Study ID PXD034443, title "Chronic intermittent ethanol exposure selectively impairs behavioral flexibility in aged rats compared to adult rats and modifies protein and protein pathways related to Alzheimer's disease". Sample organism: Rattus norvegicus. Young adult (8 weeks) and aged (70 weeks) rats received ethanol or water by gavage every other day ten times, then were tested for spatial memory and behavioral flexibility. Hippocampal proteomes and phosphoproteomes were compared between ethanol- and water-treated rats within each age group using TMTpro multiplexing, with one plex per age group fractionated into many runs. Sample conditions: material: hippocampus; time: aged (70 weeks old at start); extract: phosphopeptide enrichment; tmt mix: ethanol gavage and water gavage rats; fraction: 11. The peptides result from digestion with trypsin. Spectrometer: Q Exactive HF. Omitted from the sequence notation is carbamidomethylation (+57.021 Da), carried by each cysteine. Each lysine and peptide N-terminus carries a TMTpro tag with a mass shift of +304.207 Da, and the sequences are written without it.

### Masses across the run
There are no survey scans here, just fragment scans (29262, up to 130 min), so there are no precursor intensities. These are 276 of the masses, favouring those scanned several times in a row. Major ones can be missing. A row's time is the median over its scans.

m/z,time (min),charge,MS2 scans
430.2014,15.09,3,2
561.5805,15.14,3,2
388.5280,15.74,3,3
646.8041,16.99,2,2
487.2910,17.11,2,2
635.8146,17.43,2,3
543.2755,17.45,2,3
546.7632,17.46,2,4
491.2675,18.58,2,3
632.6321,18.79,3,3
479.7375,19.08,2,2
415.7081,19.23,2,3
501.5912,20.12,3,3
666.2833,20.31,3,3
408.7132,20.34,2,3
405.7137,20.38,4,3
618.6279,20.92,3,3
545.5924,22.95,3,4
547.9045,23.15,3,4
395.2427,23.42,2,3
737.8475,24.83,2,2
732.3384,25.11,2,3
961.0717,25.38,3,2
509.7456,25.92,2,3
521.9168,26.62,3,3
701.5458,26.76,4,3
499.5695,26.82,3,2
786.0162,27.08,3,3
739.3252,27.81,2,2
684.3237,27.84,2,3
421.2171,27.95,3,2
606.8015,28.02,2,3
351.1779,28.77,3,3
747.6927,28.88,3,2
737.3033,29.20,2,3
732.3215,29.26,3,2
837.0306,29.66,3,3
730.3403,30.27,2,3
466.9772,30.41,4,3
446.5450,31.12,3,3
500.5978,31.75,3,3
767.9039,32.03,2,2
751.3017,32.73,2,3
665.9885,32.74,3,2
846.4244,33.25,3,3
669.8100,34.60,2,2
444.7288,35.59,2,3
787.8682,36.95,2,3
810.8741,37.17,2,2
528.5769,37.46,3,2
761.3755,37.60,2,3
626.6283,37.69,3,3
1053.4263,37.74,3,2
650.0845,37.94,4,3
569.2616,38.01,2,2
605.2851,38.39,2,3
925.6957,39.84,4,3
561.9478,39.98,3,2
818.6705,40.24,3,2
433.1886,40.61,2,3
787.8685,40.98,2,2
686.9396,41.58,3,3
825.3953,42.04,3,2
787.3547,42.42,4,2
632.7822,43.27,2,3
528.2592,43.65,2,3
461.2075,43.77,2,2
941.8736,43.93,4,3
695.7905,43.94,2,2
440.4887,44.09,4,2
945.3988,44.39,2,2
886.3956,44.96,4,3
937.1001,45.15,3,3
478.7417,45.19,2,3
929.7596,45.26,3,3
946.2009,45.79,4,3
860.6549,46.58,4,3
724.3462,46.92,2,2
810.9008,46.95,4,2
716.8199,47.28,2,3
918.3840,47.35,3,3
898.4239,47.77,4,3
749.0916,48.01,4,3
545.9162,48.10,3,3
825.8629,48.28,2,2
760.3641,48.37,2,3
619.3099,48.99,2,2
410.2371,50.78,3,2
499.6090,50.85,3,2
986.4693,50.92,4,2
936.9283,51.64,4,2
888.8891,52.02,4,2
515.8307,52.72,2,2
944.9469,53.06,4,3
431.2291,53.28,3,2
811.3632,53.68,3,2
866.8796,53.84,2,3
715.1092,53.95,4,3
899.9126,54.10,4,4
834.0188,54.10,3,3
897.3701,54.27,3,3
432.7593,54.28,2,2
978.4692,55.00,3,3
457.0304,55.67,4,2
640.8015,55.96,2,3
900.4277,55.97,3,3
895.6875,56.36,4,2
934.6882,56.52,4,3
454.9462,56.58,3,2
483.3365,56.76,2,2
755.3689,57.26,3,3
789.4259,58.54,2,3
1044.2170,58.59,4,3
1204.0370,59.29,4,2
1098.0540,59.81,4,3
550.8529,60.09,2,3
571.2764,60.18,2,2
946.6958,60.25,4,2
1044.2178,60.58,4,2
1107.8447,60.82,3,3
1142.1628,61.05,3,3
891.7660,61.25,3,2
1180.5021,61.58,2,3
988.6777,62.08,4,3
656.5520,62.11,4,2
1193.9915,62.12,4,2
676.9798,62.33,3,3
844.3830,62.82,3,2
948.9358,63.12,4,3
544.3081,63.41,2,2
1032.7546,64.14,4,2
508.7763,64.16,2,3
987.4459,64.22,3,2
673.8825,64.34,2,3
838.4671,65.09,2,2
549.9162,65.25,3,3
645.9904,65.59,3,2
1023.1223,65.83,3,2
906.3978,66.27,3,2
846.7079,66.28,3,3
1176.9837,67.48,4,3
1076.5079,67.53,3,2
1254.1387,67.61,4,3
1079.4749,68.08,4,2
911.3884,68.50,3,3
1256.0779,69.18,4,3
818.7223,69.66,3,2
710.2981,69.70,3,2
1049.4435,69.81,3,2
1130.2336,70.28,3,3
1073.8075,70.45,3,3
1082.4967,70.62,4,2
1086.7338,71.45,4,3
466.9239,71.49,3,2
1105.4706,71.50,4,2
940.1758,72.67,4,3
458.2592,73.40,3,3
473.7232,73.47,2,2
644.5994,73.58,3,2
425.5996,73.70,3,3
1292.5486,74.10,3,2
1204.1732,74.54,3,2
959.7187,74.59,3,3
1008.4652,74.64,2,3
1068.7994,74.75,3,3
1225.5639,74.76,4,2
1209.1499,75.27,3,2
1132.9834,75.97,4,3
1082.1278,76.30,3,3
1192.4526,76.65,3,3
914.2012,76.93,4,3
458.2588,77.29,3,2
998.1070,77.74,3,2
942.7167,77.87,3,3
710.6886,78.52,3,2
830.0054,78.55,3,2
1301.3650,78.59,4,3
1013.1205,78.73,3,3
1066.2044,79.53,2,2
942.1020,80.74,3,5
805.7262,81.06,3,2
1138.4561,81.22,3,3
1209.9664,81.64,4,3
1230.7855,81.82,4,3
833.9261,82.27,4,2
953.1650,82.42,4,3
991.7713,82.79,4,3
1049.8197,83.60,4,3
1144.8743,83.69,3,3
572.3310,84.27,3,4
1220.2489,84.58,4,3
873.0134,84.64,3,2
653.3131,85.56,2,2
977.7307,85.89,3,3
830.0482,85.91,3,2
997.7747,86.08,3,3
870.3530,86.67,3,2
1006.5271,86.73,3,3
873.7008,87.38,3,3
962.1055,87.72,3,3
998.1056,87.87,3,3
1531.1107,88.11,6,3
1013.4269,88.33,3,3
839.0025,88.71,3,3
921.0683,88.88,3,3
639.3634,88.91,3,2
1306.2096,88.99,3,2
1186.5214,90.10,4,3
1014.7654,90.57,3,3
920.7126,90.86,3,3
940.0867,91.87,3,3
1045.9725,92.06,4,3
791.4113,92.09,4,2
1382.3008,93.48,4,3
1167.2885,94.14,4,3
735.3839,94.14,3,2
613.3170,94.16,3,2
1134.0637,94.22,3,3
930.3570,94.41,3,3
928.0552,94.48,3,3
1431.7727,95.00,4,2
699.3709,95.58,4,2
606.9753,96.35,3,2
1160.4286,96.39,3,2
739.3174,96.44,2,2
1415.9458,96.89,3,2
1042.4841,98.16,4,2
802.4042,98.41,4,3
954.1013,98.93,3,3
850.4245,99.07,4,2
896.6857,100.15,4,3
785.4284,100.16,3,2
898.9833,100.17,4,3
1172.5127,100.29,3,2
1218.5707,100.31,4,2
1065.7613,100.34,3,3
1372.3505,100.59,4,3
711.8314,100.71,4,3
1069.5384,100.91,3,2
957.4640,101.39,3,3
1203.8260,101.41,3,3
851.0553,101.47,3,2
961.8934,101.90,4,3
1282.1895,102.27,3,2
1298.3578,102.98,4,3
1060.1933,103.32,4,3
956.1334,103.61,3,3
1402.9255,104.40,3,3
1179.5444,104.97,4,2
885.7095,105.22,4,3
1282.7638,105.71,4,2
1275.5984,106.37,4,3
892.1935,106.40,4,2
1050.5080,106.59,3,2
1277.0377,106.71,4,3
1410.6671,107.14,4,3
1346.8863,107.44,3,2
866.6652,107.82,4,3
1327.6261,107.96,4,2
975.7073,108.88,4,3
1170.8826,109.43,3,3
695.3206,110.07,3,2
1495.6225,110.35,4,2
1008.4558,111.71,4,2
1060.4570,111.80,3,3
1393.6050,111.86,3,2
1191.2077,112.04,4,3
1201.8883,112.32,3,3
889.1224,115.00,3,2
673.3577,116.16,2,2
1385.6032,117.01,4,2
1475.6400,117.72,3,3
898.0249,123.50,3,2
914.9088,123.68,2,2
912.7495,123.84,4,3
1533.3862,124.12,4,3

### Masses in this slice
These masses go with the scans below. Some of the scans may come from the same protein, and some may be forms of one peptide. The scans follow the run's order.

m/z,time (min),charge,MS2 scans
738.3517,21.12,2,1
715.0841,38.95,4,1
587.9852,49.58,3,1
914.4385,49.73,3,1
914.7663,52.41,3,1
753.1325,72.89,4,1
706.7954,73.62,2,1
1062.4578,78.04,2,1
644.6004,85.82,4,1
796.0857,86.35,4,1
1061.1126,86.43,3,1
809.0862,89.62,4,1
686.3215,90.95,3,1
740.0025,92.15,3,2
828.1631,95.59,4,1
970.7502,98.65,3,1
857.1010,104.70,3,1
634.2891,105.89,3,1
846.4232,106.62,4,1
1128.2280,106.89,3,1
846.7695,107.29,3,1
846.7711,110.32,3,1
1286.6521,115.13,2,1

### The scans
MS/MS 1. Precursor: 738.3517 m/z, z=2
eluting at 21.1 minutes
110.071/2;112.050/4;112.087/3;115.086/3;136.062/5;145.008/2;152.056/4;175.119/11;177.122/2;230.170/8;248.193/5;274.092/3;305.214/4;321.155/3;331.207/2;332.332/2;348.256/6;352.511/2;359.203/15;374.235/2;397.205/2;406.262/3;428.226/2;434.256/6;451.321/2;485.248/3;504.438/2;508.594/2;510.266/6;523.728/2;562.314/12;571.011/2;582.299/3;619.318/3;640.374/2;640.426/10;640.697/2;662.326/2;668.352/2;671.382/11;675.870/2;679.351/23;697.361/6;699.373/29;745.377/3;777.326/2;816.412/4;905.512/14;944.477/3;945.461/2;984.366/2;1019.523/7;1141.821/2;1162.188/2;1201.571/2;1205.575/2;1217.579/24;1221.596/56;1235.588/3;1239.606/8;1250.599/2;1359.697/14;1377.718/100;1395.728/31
Sequence: EQHPPGS[Phospho]PSR
Probability correct: 0.98
Alternatives: n/a
From: Bromodomain-containing protein 9 (Brd9, D4ACF5)
Interpreted peaks: 699.373 b3; 679.351 y7-H3PO4; 359.203 y3; 562.314 b2; 175.119 y1; 671.382 a3; 1019.523 b7-H3PO4; 510.266 b7-H3PO4++; 434.256 b1; 305.214 cleaved tag; 816.412 y8-H3PO4; 582.299 y6-H3PO4; 406.262 a1; 485.248 y5-H3PO4; 112.087 imm. R-NH3; 777.326 y7; 428.226 y4-H3PO4; 110.071 imm. H

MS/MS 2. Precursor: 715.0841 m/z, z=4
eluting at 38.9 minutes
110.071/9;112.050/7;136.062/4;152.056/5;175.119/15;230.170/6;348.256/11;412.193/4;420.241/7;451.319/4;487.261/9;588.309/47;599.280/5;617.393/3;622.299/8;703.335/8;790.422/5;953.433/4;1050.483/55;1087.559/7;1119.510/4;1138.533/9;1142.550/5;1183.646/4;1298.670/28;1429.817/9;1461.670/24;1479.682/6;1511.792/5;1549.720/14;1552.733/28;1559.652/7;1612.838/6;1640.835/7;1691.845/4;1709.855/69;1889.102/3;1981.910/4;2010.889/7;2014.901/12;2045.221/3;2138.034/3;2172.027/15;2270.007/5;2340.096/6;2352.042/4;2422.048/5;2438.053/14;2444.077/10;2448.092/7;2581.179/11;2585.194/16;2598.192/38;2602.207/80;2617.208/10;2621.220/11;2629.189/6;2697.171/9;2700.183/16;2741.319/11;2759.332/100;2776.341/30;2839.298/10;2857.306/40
Sequence: DSDKEDGRES[Phospho]PSYDTPSQR
Probability correct: 0.99
Alternatives: n/a
From: Sodium bicarbonate cotransporter 3 (Slc4a7, Q9R1N3)
Interpreted peaks: 1709.855 b10-H3PO4; 1050.483 y9; 588.309 y5; 2857.306 parent; 1298.670 b6; 1461.670 y13-H3PO4; 175.119 y1; 2172.027 b14-H3PO4; 487.261 y4; 703.335 y6; 622.299 b3; 1640.835 b9; 1559.652 y13; 420.241 b1; 2340.096 y18-H3PO4; 1612.838 a9; 1511.792 b8; 2270.007 b14; 1119.510 y10-H3PO4; 1183.646 b5; 953.433 y8; 2138.034 y16-H3PO4

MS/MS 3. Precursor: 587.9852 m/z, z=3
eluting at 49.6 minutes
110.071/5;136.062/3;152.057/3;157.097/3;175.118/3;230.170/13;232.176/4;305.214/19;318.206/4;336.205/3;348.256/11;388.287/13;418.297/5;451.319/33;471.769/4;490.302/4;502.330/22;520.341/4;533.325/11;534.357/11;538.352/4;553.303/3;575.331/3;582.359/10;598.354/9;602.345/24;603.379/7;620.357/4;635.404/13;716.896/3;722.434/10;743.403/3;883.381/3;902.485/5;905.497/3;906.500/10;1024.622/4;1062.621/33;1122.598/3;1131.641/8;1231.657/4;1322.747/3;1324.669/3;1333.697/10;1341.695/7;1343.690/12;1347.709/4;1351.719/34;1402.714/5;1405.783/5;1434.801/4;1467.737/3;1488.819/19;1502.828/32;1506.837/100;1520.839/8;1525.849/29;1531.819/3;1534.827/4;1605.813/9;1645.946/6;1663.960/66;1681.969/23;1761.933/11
Sequence: LDS[Phospho]PSRSPSK
Probability correct: 0.90
Alternatives: LDSPS[Phospho]RSPSK (0.05)
From: RCG58016 (C2cd2l, Q5U2P5)
Interpreted peaks, assuming the first: 1062.621 y7; 451.319 y1; 602.345 b3-H3PO4; 305.214 cleaved tag; 635.404 y3; 533.325 b2; 1761.933 parent; 722.434 y4; 1131.641 y8-H3PO4; 418.297 b1; 520.341 y2-H2O; 318.206 y3++; 538.352 y2; 471.769 b6-H3PO4++

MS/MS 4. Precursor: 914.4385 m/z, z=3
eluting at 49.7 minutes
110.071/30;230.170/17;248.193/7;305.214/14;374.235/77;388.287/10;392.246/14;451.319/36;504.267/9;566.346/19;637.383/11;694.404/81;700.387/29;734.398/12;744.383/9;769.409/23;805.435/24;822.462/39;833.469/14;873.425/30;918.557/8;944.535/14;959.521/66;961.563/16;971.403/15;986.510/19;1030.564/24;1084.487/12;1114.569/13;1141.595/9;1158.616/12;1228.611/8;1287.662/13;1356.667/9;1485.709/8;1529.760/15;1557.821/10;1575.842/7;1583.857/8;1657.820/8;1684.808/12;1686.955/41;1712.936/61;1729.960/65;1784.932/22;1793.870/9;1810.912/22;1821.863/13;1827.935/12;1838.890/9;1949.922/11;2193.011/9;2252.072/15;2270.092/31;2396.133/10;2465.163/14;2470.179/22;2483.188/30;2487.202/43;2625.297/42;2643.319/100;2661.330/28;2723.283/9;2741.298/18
Sequence: S[Phospho]PGSEEIQNQEQAHQGADK
Probability correct: 0.65
Alternatives: SPGS[Phospho]EEIQNQEQAHQGADK (0.30)
From: Synaptotagmin-like protein 5 (Sytl5, Q812E4)
Interpreted peaks, assuming the first: 694.404 y4; 959.521 y6; 822.462 y5; 451.319 y1; 2270.092 y18; 873.425 b6-H3PO4; 110.071 imm. H; 805.435 y5-NH3; 1030.564 y7; 986.510 b7-H3PO4; 566.346 y2; 2741.298 parent; 2252.072 y18-H2O; 971.403 b6; 1529.760 y11; 305.214 cleaved tag; 1114.569 b8-H3PO4; 1821.863 b14-H3PO4; 1287.662 y9; 1084.487 b7; 1684.808 b13-H3PO4; 1158.616 y8; 637.383 y3; 1949.922 b15-H3PO4; 1356.667 b10-H3PO4; 2193.011 b18-H3PO4; 1141.595 y8-NH3; 744.383 b5-H3PO4; 1228.611 b9-H3PO4; 1657.820 y12; 1485.709 b11-H3PO4

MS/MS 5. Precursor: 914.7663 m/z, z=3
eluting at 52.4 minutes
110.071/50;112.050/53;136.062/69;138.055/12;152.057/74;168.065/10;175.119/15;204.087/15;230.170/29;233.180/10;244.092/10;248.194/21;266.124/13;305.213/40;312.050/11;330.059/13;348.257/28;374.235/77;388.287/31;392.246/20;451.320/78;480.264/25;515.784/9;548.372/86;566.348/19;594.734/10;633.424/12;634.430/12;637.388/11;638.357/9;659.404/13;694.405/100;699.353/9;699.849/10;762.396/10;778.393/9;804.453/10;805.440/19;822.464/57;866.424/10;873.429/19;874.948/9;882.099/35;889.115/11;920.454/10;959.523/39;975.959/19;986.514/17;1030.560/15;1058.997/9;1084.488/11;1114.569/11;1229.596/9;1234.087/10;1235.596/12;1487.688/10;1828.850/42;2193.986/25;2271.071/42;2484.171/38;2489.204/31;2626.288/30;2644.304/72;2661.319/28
Sequence: SPGS[Phospho]EEIQN[Deamidated]QEQAHQGADK
Probability correct: 0.75
Alternatives: n/a
From: Synaptotagmin-like protein 5 (Sytl5, Q812E4), if the peptide is right
Interpreted peaks: 694.405 y4; 451.320 y1; 822.464 y5; 110.071 imm. H; 305.213 cleaved tag; 959.523 y6; 2193.986 b18-H3PO4; 480.264 y6++; 392.246 b1; 805.440 y5-NH3; 566.348 y2; 873.429 b6-H3PO4; 975.959 b15-H3PO4++; 986.514 b7-H3PO4; 1030.560 y7; 637.388 y3; 1084.488 b7; 1114.569 b8-H3PO4; 244.092 internal GAD; 804.453 y5-H2O; 699.849 y10-NH3++; 515.784 y7++; 1229.596 b9-H3PO4; 699.353 y10-H2O++

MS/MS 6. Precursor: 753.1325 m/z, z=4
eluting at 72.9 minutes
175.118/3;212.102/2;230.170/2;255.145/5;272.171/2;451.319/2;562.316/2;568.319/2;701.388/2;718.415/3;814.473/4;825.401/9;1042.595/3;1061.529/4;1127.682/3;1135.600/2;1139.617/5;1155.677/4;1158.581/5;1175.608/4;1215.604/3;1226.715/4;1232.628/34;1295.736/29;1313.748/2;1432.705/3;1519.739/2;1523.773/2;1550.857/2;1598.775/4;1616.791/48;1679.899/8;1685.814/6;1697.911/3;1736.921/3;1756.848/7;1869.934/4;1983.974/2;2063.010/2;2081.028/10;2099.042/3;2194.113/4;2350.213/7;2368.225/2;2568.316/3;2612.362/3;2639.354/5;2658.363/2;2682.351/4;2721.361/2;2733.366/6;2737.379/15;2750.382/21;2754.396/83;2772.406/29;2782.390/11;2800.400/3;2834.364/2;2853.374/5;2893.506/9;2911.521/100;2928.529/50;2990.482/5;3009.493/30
Sequence: AADRLPNLAS[Phospho]PSAEGPPRPCPGAAPR
Probability correct: 0.95
Alternatives: AADRLPNLASPS[Phospho]AEGPPRPCPGAAPR (0.05)
From: Target of myb1 homolog (Chicken) (Tom1, Q5XI21)
Interpreted peaks, assuming the first: 1616.791 y16; 1232.628 y12; 3009.493 parent; 1295.736 b10-H3PO4; 2081.028 y21-H3PO4; 825.401 y8; 1679.899 b14-H3PO4; 1756.848 y18-H3PO4; 2350.213 y23-H3PO4; 1685.814 y17-H3PO4; 255.145 y2-NH3; 1158.581 y11-NH3; 1061.529 y10-NH3; 814.473 b5-NH3; 1226.715 b9; 1598.775 y16-H2O; 1175.608 y11; 2194.113 y22-H3PO4; 1155.677 b8; 1869.934 y19-H3PO4; 1215.604 y12-NH3; 1127.682 a8; 718.415 b4; 1736.921 b15-H3PO4; 1042.595 b7; 175.118 y1; 1432.705 y14; 272.171 y2; 701.388 b4-NH3; 1550.857 b13-H3PO4; 562.316 b3; 1519.739 y15; 1983.974 y20-H3PO4; 568.319 y6

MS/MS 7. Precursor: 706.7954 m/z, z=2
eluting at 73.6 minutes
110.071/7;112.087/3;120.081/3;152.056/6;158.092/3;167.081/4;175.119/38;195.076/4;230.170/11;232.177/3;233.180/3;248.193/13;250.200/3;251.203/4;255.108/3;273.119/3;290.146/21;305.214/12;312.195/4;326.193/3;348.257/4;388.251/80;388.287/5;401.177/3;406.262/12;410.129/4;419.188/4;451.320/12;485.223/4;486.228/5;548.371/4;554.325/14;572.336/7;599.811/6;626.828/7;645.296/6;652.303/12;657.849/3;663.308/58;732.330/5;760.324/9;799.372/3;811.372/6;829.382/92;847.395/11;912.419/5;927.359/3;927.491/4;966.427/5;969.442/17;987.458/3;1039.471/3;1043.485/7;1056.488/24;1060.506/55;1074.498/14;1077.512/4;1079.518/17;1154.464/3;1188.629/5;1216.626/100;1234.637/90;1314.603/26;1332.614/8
Sequence: T[Phospho]PS[Phospho]PFEDR
Probability correct: 0.99
Alternatives: n/a
From: Leucine-rich repeat-containing protein 7 (Lrrc7, P70587)
Interpreted peaks: 829.382 y7-H3PO4; 663.308 y5; 175.119 y1; 290.146 y2; 652.303 b3-H3PO4; 305.214 cleaved tag; 645.296 y5-H2O; 732.330 y6-H3PO4; 486.228 b1; 419.188 y3; 158.092 y1-NH3; 927.359 y7; 401.177 y3-H2O; 112.087 imm. R-NH3; 120.081 imm. F; 273.119 y2-NH3

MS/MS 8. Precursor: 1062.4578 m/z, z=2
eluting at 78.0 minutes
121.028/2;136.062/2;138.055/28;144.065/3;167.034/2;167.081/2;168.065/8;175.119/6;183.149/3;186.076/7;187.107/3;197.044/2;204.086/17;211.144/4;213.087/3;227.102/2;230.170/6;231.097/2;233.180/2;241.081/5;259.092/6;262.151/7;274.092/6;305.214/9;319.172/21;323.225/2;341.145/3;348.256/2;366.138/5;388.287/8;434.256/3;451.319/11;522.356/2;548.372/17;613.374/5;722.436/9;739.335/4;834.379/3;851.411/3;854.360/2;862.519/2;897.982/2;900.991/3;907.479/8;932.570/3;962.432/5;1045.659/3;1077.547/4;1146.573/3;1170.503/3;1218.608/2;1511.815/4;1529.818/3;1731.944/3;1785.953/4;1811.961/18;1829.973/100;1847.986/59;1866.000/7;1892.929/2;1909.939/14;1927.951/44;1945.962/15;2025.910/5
Sequence: S[Phospho]RT[Phospho]AS[Phospho]LTSAASIDGSR
Probability correct: 0.55
Alternatives: S[Phospho]RT[Phospho]ASLTSAAS[Phospho]IDGSR (0.10); S[Phospho]RT[Phospho]ASLTS[Phospho]AASIDGSR (0.10)
From: Protein NDRG2 (Ndrg2, Q8VBU2), if the peptide is right
Interpreted peaks, assuming the first: 319.172 y3; 305.214 cleaved tag; 262.151 y2; 175.119 y1; 1077.547 y11; 1146.573 y12-H3PO4

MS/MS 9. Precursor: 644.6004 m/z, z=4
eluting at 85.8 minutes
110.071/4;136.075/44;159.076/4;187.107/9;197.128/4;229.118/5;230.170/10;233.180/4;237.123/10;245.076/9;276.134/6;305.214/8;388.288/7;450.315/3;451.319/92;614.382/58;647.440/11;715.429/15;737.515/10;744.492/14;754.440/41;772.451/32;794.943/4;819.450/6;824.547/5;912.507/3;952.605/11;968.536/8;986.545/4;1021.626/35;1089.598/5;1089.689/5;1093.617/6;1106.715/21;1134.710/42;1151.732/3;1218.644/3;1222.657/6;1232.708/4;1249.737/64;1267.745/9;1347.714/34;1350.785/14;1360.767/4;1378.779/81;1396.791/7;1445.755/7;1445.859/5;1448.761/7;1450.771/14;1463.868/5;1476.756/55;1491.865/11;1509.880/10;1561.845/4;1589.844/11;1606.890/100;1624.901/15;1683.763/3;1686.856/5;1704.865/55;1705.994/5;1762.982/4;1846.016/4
Sequence: KSQS[Phospho]IDEIDVGTYK
Probability correct: 0.99
Alternatives: n/a
From: Leucine-rich repeat-containing protein 7 (Lrrc7, P70587)
Interpreted peaks: 1606.890 b9-H3PO4; 451.319 y1; 1378.779 b7-H3PO4; 1249.737 b6-H3PO4; 614.382 y2; 1704.865 b9; 1476.756 b7; 136.075 imm. Y; 1134.710 b5-H3PO4; 754.440 y4-H2O; 1021.626 b4-H3PO4; 1347.714 b6; 772.451 y4; 715.429 y3; 952.605 b3; 1491.865 b8-H3PO4; 1589.844 b8; 737.515 b1; 245.076 internal DE; 305.214 cleaved tag; 968.536 y6-H2O; 1448.761 a7; 1686.856 b9-H2O; 824.547 b2; 229.118 internal ID; 1762.982 b11-H3PO4; 159.076 internal GT; 986.545 y6; 1561.845 a8

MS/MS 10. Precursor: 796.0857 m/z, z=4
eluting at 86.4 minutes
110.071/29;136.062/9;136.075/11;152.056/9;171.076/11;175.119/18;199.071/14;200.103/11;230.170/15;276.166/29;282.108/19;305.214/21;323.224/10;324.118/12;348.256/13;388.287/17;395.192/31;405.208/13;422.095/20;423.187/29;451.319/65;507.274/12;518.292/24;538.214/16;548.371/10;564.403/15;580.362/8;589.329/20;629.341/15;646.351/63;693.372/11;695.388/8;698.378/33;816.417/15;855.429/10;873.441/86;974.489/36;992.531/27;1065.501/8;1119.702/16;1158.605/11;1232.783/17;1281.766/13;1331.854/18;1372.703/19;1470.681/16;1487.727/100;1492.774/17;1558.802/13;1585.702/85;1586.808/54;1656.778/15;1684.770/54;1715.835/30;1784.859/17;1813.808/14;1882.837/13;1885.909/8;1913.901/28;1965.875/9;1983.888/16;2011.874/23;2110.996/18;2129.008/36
Sequence: SDISERPS[Phospho]VDDVES[Phospho]ETGS[Phospho]TGALETR
Probability correct: 0.60
Alternatives: SDISERPS[Phospho]VDDVES[Phospho]ETGST[Phospho]GALETR (0.30)
From: RCG58016 (C2cd2l, Q5U2P5)
Interpreted peaks, assuming the first: 1487.727 b11-H3PO4; 873.441 y9-H3PO4; 1585.702 b11; 646.351 y6; 1684.770 b12; 1586.808 b12-H3PO4; 974.489 y10-H3PO4; 1715.835 b13-H3PO4; 276.166 y2; 992.531 b6; 518.292 y4; 2011.874 b15-H3PO4; 305.214 cleaved tag; 589.329 y5; 1372.703 b10-H3PO4; 175.119 y1; 1470.681 b10; 816.417 y8-H3PO4; 1656.778 a12; 629.341 b9-H3PO4++; 1813.808 b13; 405.208 y3; 1882.837 b14-H3PO4; 507.274 b2; 1158.605 b8-H3PO4

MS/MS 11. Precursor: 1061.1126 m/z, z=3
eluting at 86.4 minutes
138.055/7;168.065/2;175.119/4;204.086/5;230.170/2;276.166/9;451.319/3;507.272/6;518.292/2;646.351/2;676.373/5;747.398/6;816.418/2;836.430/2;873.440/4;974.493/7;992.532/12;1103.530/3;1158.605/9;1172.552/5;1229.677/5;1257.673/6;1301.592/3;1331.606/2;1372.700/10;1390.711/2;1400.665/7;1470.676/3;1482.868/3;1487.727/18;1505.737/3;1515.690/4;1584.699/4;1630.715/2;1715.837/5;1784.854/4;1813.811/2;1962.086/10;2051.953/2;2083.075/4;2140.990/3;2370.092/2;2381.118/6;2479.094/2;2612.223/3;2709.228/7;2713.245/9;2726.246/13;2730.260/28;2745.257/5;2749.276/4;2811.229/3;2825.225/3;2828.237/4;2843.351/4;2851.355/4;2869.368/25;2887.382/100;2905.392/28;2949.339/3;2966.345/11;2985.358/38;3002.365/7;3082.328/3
Sequence: SDISERPS[Phospho]VDDVES[Phospho]ETGS[Phospho]TGALETR
Probability correct: 0.95
Alternatives: n/a
From: RCG58016 (C2cd2l, Q5U2P5)
Interpreted peaks: 1487.727 b11-H3PO4; 992.532 b6; 1372.700 b10-H3PO4; 1158.605 b8-H3PO4; 276.166 y2; 974.493 y10-H3PO4; 1257.673 b9-H3PO4; 747.398 y7; 507.272 b2; 1715.837 b13-H3PO4; 175.119 y1; 873.440 y9-H3PO4; 1470.676 b10; 1103.530 y11-H3PO4; 646.351 y6; 836.430 b5; 816.418 y8-H3PO4; 518.292 y4; 1813.811 b13

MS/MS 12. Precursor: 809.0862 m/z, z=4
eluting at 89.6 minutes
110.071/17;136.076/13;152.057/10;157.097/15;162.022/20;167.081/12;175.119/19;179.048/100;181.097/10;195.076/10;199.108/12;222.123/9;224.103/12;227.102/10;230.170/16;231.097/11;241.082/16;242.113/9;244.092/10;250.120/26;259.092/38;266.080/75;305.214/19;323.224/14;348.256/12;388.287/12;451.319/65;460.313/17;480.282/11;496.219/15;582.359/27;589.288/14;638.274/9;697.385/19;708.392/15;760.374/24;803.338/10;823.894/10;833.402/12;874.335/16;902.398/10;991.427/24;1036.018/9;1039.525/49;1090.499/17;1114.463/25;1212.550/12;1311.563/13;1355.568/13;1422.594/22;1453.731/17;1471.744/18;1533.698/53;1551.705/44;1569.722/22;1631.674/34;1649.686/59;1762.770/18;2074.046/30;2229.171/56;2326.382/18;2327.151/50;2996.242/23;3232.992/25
Sequence: S[Phospho]RT[Phospho]LS[Phospho]QSSESGTLPSGPPGHTMEVSC
Probability correct: 0.10
Alternatives: S[Phospho]RT[Phospho]LSQSSES[Phospho]GTLPSGPPGHTMEVSC (0.05); S[Phospho]RTLS[Phospho]QSSES[Phospho]GTLPSGPPGHTMEVSC (0.05); SRTLS[Phospho]QS[Phospho]SES[Phospho]GTLPSGPPGHTMEVSC (0.05)
From: Protein NDRG2 (Ndrg2, Q8VBU2), if the peptide is right
Interpreted peaks, assuming the first: 179.048 y1; 266.080 y2; 1114.463 y10; 991.427 b5-H3PO4; 1422.594 b9-H3PO4; 305.214 cleaved tag; 110.071 imm. H; 874.335 b12-H2O++; 496.219 b5-H3PO4++; 1355.568 y13; 224.103 internal PSG-H2O; 242.113 internal PSG

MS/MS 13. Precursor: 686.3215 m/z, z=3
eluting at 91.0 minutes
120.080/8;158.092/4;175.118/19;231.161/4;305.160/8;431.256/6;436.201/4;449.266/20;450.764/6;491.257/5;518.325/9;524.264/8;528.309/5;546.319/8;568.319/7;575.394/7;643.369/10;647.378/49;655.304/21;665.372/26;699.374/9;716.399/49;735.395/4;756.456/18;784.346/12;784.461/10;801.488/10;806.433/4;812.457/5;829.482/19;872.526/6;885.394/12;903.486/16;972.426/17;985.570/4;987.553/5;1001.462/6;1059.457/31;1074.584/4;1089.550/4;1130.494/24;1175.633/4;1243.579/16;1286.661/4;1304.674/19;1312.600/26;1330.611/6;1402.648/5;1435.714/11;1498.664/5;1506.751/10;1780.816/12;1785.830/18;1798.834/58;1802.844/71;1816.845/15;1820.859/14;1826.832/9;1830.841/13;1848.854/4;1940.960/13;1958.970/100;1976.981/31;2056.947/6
Sequence: RADS[Phospho]LASSTEMAMFR
Probability correct: 0.99
Alternatives: n/a
From: Leucine-rich repeat-containing protein 7 (Lrrc7, P70587)
Interpreted peaks: 716.399 b4-H3PO4; 647.378 b3; 1059.457 y9; 1312.600 y12-H3PO4; 1130.494 y10; 655.304 y5; 175.118 y1; 829.482 b5-H3PO4; 1304.674 b10-H3PO4; 972.426 y8; 1243.579 y11; 784.346 y6; 885.394 y7; 1435.714 b11-H3PO4; 1506.751 b12-H3PO4; 524.264 y4; 305.160 y2-NH3; 120.080 imm. F; 2056.947 parent; 450.764 b6-H3PO4++; 1402.648 b10; 987.553 b7-H3PO4; 1498.664 y14-H3PO4; 1175.633 b9-H3PO4; 1074.584 b8-H3PO4; 436.201 y3-NH3; 158.092 y1-NH3; 231.161 b1++

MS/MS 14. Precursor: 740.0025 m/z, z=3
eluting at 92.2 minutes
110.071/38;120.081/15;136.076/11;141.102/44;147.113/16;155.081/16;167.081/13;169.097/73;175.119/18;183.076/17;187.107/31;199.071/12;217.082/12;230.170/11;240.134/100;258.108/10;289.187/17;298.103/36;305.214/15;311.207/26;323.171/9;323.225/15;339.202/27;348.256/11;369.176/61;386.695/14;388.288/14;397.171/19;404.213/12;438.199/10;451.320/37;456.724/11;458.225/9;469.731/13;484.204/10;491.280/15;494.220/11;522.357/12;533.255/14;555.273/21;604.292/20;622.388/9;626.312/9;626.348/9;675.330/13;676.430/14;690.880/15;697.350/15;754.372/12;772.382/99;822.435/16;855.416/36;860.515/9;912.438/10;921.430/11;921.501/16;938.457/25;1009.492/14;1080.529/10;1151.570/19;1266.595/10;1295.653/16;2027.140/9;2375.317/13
Sequence: not identified

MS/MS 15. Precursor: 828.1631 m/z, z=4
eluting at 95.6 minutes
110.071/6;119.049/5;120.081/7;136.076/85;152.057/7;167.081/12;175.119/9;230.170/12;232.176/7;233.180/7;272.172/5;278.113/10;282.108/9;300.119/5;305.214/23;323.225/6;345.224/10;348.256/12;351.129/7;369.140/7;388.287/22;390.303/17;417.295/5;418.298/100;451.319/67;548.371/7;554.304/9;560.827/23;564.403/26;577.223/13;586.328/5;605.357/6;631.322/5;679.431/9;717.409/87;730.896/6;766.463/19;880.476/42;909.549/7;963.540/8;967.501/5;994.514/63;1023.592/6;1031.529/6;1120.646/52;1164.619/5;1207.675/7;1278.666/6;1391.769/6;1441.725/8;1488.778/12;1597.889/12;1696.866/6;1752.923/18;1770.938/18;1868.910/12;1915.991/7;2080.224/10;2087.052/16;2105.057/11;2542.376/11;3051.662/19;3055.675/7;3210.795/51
Sequence: IPSDYNLGNYGDKT[Phospho]SDN[Deamidated]SDIK
Probability correct: 0.90
Alternatives: n/a
From: Leucine-rich repeat-containing protein 7 (Lrrc7, P70587)
Interpreted peaks: 418.298 b1; 717.409 b4; 136.076 imm. Y; 451.319 y1; 994.514 b6; 880.476 b5; 564.403 y2; 305.214 cleaved tag; 766.463 y4; 1770.938 y11-H3PO4; 390.303 a1; 577.223 internal PSDYN; 1868.910 y11; 2105.057 y14-H3PO4; 278.113 internal YN; 282.108 internal PSD-H2O; 679.431 y3; 1441.725 b10; 1696.866 y9; 605.357 internal GDK; 1278.666 b9; 300.119 internal PSD; 1164.619 b8; 967.501 y12-H3PO4++

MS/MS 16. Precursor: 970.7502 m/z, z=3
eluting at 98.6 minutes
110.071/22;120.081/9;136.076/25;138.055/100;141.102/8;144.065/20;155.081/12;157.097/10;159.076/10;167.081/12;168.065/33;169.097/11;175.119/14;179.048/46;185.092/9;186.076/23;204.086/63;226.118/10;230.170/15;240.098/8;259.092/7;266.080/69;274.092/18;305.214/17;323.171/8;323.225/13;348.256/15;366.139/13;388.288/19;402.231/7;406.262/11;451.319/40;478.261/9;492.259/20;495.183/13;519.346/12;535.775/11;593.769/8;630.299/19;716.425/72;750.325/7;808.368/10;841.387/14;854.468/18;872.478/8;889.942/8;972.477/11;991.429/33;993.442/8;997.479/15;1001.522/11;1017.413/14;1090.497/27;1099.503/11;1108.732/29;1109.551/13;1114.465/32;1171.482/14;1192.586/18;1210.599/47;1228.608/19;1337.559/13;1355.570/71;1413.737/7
Sequence: TLS[Phospho]QSS[Phospho]ESGTLPSGPPGHTMEVSC
Probability correct: 0.45
Alternatives: TLSQS[Phospho]S[Phospho]ESGTLPSGPPGHTMEVSC (0.25); TLS[Phospho]QSSES[Phospho]GTLPSGPPGHTMEVSC (0.05); TLSQS[Phospho]SES[Phospho]GTLPSGPPGHTMEVSC (0.05)
From: Protein NDRG2 (Ndrg2, Q8VBU2), if the peptide is right
Interpreted peaks, assuming the first: 716.425 b4-H3PO4; 1355.570 y13; 266.080 y2; 179.048 y1; 1114.465 y10; 110.071 imm. H; 305.214 cleaved tag; 1171.482 y11; 1017.413 y9; 1337.559 y13-H2O; 519.346 b2; 406.262 b1; 1099.503 b7-H3PO4

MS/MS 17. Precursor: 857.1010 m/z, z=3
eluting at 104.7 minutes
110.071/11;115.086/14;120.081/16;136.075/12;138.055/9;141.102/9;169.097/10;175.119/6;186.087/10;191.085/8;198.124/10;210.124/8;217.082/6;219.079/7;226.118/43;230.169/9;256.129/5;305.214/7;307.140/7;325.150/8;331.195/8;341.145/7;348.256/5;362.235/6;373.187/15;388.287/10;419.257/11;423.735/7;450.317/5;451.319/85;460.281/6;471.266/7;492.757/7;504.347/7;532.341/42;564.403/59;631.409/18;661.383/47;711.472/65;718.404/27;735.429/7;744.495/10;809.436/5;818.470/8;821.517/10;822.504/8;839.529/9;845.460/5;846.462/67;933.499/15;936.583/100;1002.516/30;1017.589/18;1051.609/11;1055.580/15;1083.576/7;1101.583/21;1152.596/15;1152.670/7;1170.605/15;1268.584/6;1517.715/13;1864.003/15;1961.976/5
Sequence: GGLEGQSS[Phospho]VSMTDPQFLK
Probability correct: 0.90
Alternatives: n/a
From: Leucine-rich repeat-containing protein 7 (Lrrc7, P70587)
Interpreted peaks: 936.583 y5; 451.319 y1; 846.462 b6; 711.472 y3; 564.403 y2; 661.383 b4; 226.118 internal PQ; 532.341 b3; 1002.516 b8-H3PO4; 718.404 b5; 1101.583 b9-H3PO4; 120.081 imm. F; 373.187 internal PQF; 933.499 b7; 419.257 b2; 1051.609 y6; 198.124 internal PQ-CO; 186.087 internal GQ; 821.517 y4-H2O; 839.529 y4; 822.504 y4-NH3; 818.470 a6; 191.085 internal SM-CO; 305.214 cleaved tag; 504.347 a3; 219.079 internal SM; 341.145 internal DPQ; 460.281 y5-NH3++; 362.235 b1; 1268.584 b10-H2O; 217.082 internal TD

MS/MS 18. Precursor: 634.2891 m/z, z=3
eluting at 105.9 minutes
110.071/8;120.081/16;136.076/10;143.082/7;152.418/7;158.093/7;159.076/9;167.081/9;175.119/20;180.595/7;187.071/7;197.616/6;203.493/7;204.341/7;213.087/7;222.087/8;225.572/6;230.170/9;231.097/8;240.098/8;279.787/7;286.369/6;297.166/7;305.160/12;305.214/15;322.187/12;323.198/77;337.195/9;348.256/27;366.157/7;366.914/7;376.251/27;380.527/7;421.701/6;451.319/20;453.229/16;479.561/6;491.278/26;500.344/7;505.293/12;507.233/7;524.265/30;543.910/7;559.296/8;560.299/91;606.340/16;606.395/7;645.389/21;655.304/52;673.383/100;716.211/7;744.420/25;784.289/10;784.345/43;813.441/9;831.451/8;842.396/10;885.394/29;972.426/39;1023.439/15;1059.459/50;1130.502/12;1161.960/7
Compared with scan 13, this peptide measures about 156.10 Da lighter. The peaks in common include that scan's y1, y4, y5, y6, y7, y8, y9 and y10. Moved by the same mass: that scan's b3 to 491.278 (b2 here).
Sequence: ADS[Phospho]LASSTEMAMFR
Probability correct: 0.99
Alternatives: n/a
From: Leucine-rich repeat-containing protein 7 (Lrrc7, P70587)
Interpreted peaks: 673.383 b4-H3PO4; 560.299 b3-H3PO4; 655.304 y5; 1059.459 y9; 784.345 y6; 972.426 y8; 524.265 y4; 885.394 y7; 348.256 a1; 376.251 b1; 491.278 b2; 744.420 b5-H3PO4; 175.119 y1; 120.081 imm. F; 453.229 y3; 305.214 cleaved tag; 322.187 y2; 1130.502 y10; 305.160 y2-NH3; 842.396 b5; 159.076 internal AS; 231.097 internal TE; 831.451 b6-H3PO4; 507.233 y4-NH3; 213.087 internal TE-H2O; 158.093 y1-NH3

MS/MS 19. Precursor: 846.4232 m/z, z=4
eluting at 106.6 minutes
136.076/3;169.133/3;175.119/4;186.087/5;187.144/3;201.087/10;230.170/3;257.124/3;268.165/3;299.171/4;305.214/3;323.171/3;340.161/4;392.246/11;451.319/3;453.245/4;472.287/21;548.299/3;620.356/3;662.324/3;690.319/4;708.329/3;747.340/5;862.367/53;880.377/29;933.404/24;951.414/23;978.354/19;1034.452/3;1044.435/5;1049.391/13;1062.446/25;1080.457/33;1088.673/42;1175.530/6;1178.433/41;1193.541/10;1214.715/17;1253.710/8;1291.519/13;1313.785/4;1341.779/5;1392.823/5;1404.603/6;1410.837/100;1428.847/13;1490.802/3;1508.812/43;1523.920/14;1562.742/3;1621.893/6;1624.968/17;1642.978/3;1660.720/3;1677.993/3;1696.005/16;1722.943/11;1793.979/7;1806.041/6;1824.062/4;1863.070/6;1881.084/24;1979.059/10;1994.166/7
Sequence: SS[Phospho]SCGDAELLGQATLPVGS[Phospho]PSKPLSR
Probability correct: 0.50
Alternatives: SSS[Phospho]CGDAELLGQATLPVGS[Phospho]PSKPLSR (0.40); S[Phospho]SSCGDAELLGQATLPVGS[Phospho]PSKPLSR (0.10)
From: RCG58016 (C2cd2l, Q5U2P5)
Interpreted peaks, assuming the first: 1410.837 y11-H3PO4; 1508.812 y11; 1088.673 y7; 1178.433 b8; 1080.457 b8-H3PO4; 880.377 b6-H3PO4; 1881.084 y16-H3PO4; 951.414 b7-H3PO4; 472.287 y4; 978.354 b6; 1624.968 y13-H3PO4; 1214.715 y9-H3PO4; 1696.005 y14-H3PO4; 1523.920 y12-H3PO4; 1049.391 b7; 1291.519 b9; 1722.943 y13; 392.246 b1; 1193.541 b9-H3PO4; 201.087 internal AE; 1979.059 y16; 1793.979 y14; 1994.166 y17-H3PO4; 1404.603 b10; 1621.893 y12; 186.087 internal GQ; 1824.062 y15-H3PO4; 175.119 y1; 299.171 internal LGQ; 1313.785 y10-H3PO4; 548.299 b3-H3PO4; 305.214 cleaved tag; 1562.742 b13-H3PO4; 1490.802 y11-H2O; 708.329 b4-H3PO4; 257.124 internal GQA; 1660.720 b13

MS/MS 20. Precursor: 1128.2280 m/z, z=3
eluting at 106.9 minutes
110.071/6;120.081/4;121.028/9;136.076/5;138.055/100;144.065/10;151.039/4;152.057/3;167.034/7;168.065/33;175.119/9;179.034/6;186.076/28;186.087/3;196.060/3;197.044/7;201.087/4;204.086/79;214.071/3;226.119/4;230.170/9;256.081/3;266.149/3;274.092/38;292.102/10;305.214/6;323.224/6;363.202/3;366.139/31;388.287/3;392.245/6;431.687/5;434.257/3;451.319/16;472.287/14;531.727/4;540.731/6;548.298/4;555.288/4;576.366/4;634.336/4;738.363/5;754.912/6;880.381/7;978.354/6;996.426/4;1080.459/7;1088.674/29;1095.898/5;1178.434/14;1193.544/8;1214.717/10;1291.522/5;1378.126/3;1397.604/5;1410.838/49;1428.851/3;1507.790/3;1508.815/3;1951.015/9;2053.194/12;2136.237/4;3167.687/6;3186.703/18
Sequence: SSS[Phospho]CGDAELLGQATLPVGS[Phospho]PSKPLSR
Probability correct: 0.45
Alternatives: SS[Phospho]SCGDAELLGQATLPVGS[Phospho]PSKPLSR (0.40)
From: RCG58016 (C2cd2l, Q5U2P5)
Interpreted peaks, assuming the first: 1410.838 y11-H3PO4; 1088.674 y7; 472.287 y4; 1178.434 b8; 1214.717 y9-H3PO4; 175.119 y1; 1193.544 b9-H3PO4; 1080.459 b8-H3PO4; 880.381 b6-H3PO4; 305.214 cleaved tag; 754.912 y11++; 978.354 b6; 392.245 b1; 1291.522 b9; 548.298 b3-H3PO4; 1508.815 y11

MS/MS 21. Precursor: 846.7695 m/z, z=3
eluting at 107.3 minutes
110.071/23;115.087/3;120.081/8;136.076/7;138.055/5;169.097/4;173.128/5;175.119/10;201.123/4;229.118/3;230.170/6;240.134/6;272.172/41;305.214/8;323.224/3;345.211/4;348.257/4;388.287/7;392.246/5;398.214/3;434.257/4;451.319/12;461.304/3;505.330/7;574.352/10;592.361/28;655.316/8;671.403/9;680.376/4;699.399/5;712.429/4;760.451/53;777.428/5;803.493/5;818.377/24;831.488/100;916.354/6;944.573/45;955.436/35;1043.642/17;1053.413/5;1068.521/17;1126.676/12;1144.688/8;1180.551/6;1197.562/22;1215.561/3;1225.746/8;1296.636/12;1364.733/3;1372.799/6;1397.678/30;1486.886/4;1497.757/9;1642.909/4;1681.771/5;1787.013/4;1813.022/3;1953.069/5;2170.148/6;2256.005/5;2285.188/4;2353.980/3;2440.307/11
Sequence: SLSPAAIVTVELHYEQGS[Phospho]PR
Probability correct: 0.99
Alternatives: n/a
From: RCG58016 (C2cd2l, Q5U2P5)
Interpreted peaks: 831.488 b6; 760.451 b5; 944.573 b7; 272.172 y2; 955.436 y8-H3PO4; 1397.678 y12-H3PO4; 592.361 b3; 818.377 y7-H3PO4; 110.071 imm. H; 1197.562 y10-H3PO4; 1068.521 y9-H3PO4; 1043.642 b8; 1126.676 b9-H2O; 1296.636 y11-H3PO4; 574.352 b3-H2O; 175.119 y1; 671.403 b4-H2O; 1225.746 b10-H2O; 1144.688 b9; 305.214 cleaved tag; 655.316 y6-H3PO4; 505.330 b2; 136.076 imm. Y; 240.134 internal PAA; 1372.799 b11; 916.354 y7; 392.246 b1; 1053.413 y8; 173.128 internal LS-CO; 803.493 a6; 201.123 internal LS; 169.097 internal PA; 229.118 internal VE; 398.214 y4-H3PO4

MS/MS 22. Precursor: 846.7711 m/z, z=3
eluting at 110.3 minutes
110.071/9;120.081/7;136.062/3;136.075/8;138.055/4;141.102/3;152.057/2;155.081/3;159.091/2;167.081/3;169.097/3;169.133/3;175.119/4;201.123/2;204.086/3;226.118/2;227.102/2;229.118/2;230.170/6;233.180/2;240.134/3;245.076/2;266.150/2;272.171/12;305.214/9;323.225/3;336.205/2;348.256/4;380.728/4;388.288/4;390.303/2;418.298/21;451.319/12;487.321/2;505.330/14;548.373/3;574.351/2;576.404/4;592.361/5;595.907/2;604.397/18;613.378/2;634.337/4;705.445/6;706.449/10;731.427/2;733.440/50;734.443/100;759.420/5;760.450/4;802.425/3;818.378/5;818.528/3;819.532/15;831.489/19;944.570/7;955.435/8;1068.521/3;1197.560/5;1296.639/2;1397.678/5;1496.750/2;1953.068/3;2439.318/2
Same precursor as scan 21, but 3 min later. The peaks in common include that scan's b2, b3, b5, b6, b7, y1 and y2.
Sequence: SLSPAAIVTVELHYEQGS[Phospho]PR
Probability correct: 0.99
Alternatives: n/a
From: RCG58016 (C2cd2l, Q5U2P5)
Interpreted peaks: 831.489 b6; 505.330 b2; 272.171 y2; 110.071 imm. H; 305.214 cleaved tag; 136.075 imm. Y; 955.435 y8-H3PO4; 944.570 b7; 592.361 b3; 818.378 y7-H3PO4; 1397.678 y12-H3PO4; 1197.560 y10-H3PO4; 760.450 b5; 175.119 y1; 1068.521 y9-H3PO4; 240.134 internal PAA; 1296.639 y11-H3PO4; 574.351 b3-H2O; 1496.750 y13-H3PO4; 487.321 b2-H2O

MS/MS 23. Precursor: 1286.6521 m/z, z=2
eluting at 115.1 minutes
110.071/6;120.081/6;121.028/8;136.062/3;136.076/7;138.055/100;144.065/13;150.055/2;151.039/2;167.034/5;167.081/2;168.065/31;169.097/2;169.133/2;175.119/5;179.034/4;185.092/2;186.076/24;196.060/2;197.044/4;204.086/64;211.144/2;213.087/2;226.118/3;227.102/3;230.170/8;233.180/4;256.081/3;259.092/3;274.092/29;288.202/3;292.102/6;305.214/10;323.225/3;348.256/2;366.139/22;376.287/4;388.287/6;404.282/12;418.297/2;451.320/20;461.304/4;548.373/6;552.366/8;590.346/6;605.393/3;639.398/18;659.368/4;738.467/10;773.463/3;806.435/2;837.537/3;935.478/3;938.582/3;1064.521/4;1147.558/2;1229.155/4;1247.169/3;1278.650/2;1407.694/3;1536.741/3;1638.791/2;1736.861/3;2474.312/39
Sequence: VGES[Phospho]FEETLEETVVSTK
Probability correct: 0.99
Alternatives: n/a
From: Alpha-internexin (Ina, P23565)
Interpreted peaks: 451.320 y1; 639.398 y3; 404.282 b1; 738.467 y4; 305.214 cleaved tag; 552.366 y2; 120.081 imm. F; 590.346 b3; 1064.521 b7-H3PO4; 461.304 b2; 376.287 a1; 659.368 b4-H3PO4; 1407.694 b10-H3PO4; 938.582 y6; 837.537 y5; 1536.741 b11-H3PO4; 935.478 b6-H3PO4; 1736.861 b13-H3PO4; 1278.650 b9-H3PO4; 806.435 b5-H3PO4

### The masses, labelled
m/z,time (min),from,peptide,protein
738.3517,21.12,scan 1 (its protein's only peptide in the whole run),EQHPPGS[Phospho]PSR,Brd9 (rests on one peptide)
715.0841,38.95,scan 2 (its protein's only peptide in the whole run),DSDKEDGRES[Phospho]PSYDTPSQR,Slc4a7 (rests on one peptide)
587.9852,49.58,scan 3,LDS[Phospho]PSRSPSK (site uncertain),C2cd2l
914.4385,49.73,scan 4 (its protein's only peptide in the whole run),S[Phospho]PGSEEIQNQEQAHQGADK (site uncertain),Sytl5 (rests on one peptide)
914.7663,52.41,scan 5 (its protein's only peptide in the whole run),SPGS[Phospho]EEIQN[Deamidated]QEQAHQGADK (uncertain),"Sytl5, if the peptide is right (rests on one peptide)"
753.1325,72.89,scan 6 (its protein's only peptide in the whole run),AADRLPNLAS[Phospho]PSAEGPPRPCPGAAPR (site uncertain),Tom1 (rests on one peptide)
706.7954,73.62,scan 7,T[Phospho]PS[Phospho]PFEDR,Lrrc7
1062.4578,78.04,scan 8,S[Phospho]RT[Phospho]AS[Phospho]LTSAASIDGSR (uncertain),"Ndrg2, if the peptide is right"
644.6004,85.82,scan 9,KSQS[Phospho]IDEIDVGTYK,Lrrc7
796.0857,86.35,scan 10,SDISERPS[Phospho]VDDVES[Phospho]ETGS[Phospho]TGALETR (site uncertain),C2cd2l
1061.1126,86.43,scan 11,SDISERPS[Phospho]VDDVES[Phospho]ETGS[Phospho]TGALETR,C2cd2l
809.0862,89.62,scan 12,S[Phospho]RT[Phospho]LS[Phospho]QSSESGTLPSGPPGHTMEVSC (only a guess),"Ndrg2, if the peptide is right"
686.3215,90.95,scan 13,RADS[Phospho]LASSTEMAMFR,Lrrc7
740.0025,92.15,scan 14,not assigned,-
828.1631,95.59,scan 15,IPSDYNLGNYGDKT[Phospho]SDN[Deamidated]SDIK,Lrrc7
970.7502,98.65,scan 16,TLS[Phospho]QSS[Phospho]ESGTLPSGPPGHTMEVSC (only a guess),"Ndrg2, if the peptide is right"
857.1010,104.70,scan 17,GGLEGQSS[Phospho]VSMTDPQFLK,Lrrc7
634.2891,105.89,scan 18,ADS[Phospho]LASSTEMAMFR,Lrrc7
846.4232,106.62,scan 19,SS[Phospho]SCGDAELLGQATLPVGS[Phospho]PSKPLSR (site uncertain),C2cd2l
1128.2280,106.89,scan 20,SSS[Phospho]CGDAELLGQATLPVGS[Phospho]PSKPLSR (site uncertain),C2cd2l
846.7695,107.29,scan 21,SLSPAAIVTVELHYEQGS[Phospho]PR,C2cd2l
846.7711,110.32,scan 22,SLSPAAIVTVELHYEQGS[Phospho]PR,C2cd2l
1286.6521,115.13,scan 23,VGES[Phospho]FEETLEETVVSTK,Ina

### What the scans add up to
- Scans 3, 10, 11, 19, 20, 21 and 22: 4 peptides of RCG58016 (C2cd2l, Q5U2P5). These scans cover residues 356-381, 394-413, 462-471 and 606-630 of its 706 residues.
- Scans 7, 9, 13, 15, 17 and 18: 6 peptides of Leucine-rich repeat-containing protein 7 (Lrrc7, P70587). These scans cover residues 848-855, 946-959, 1115-1129, 1150-1167 and 1231-1251 of its 1490 residues.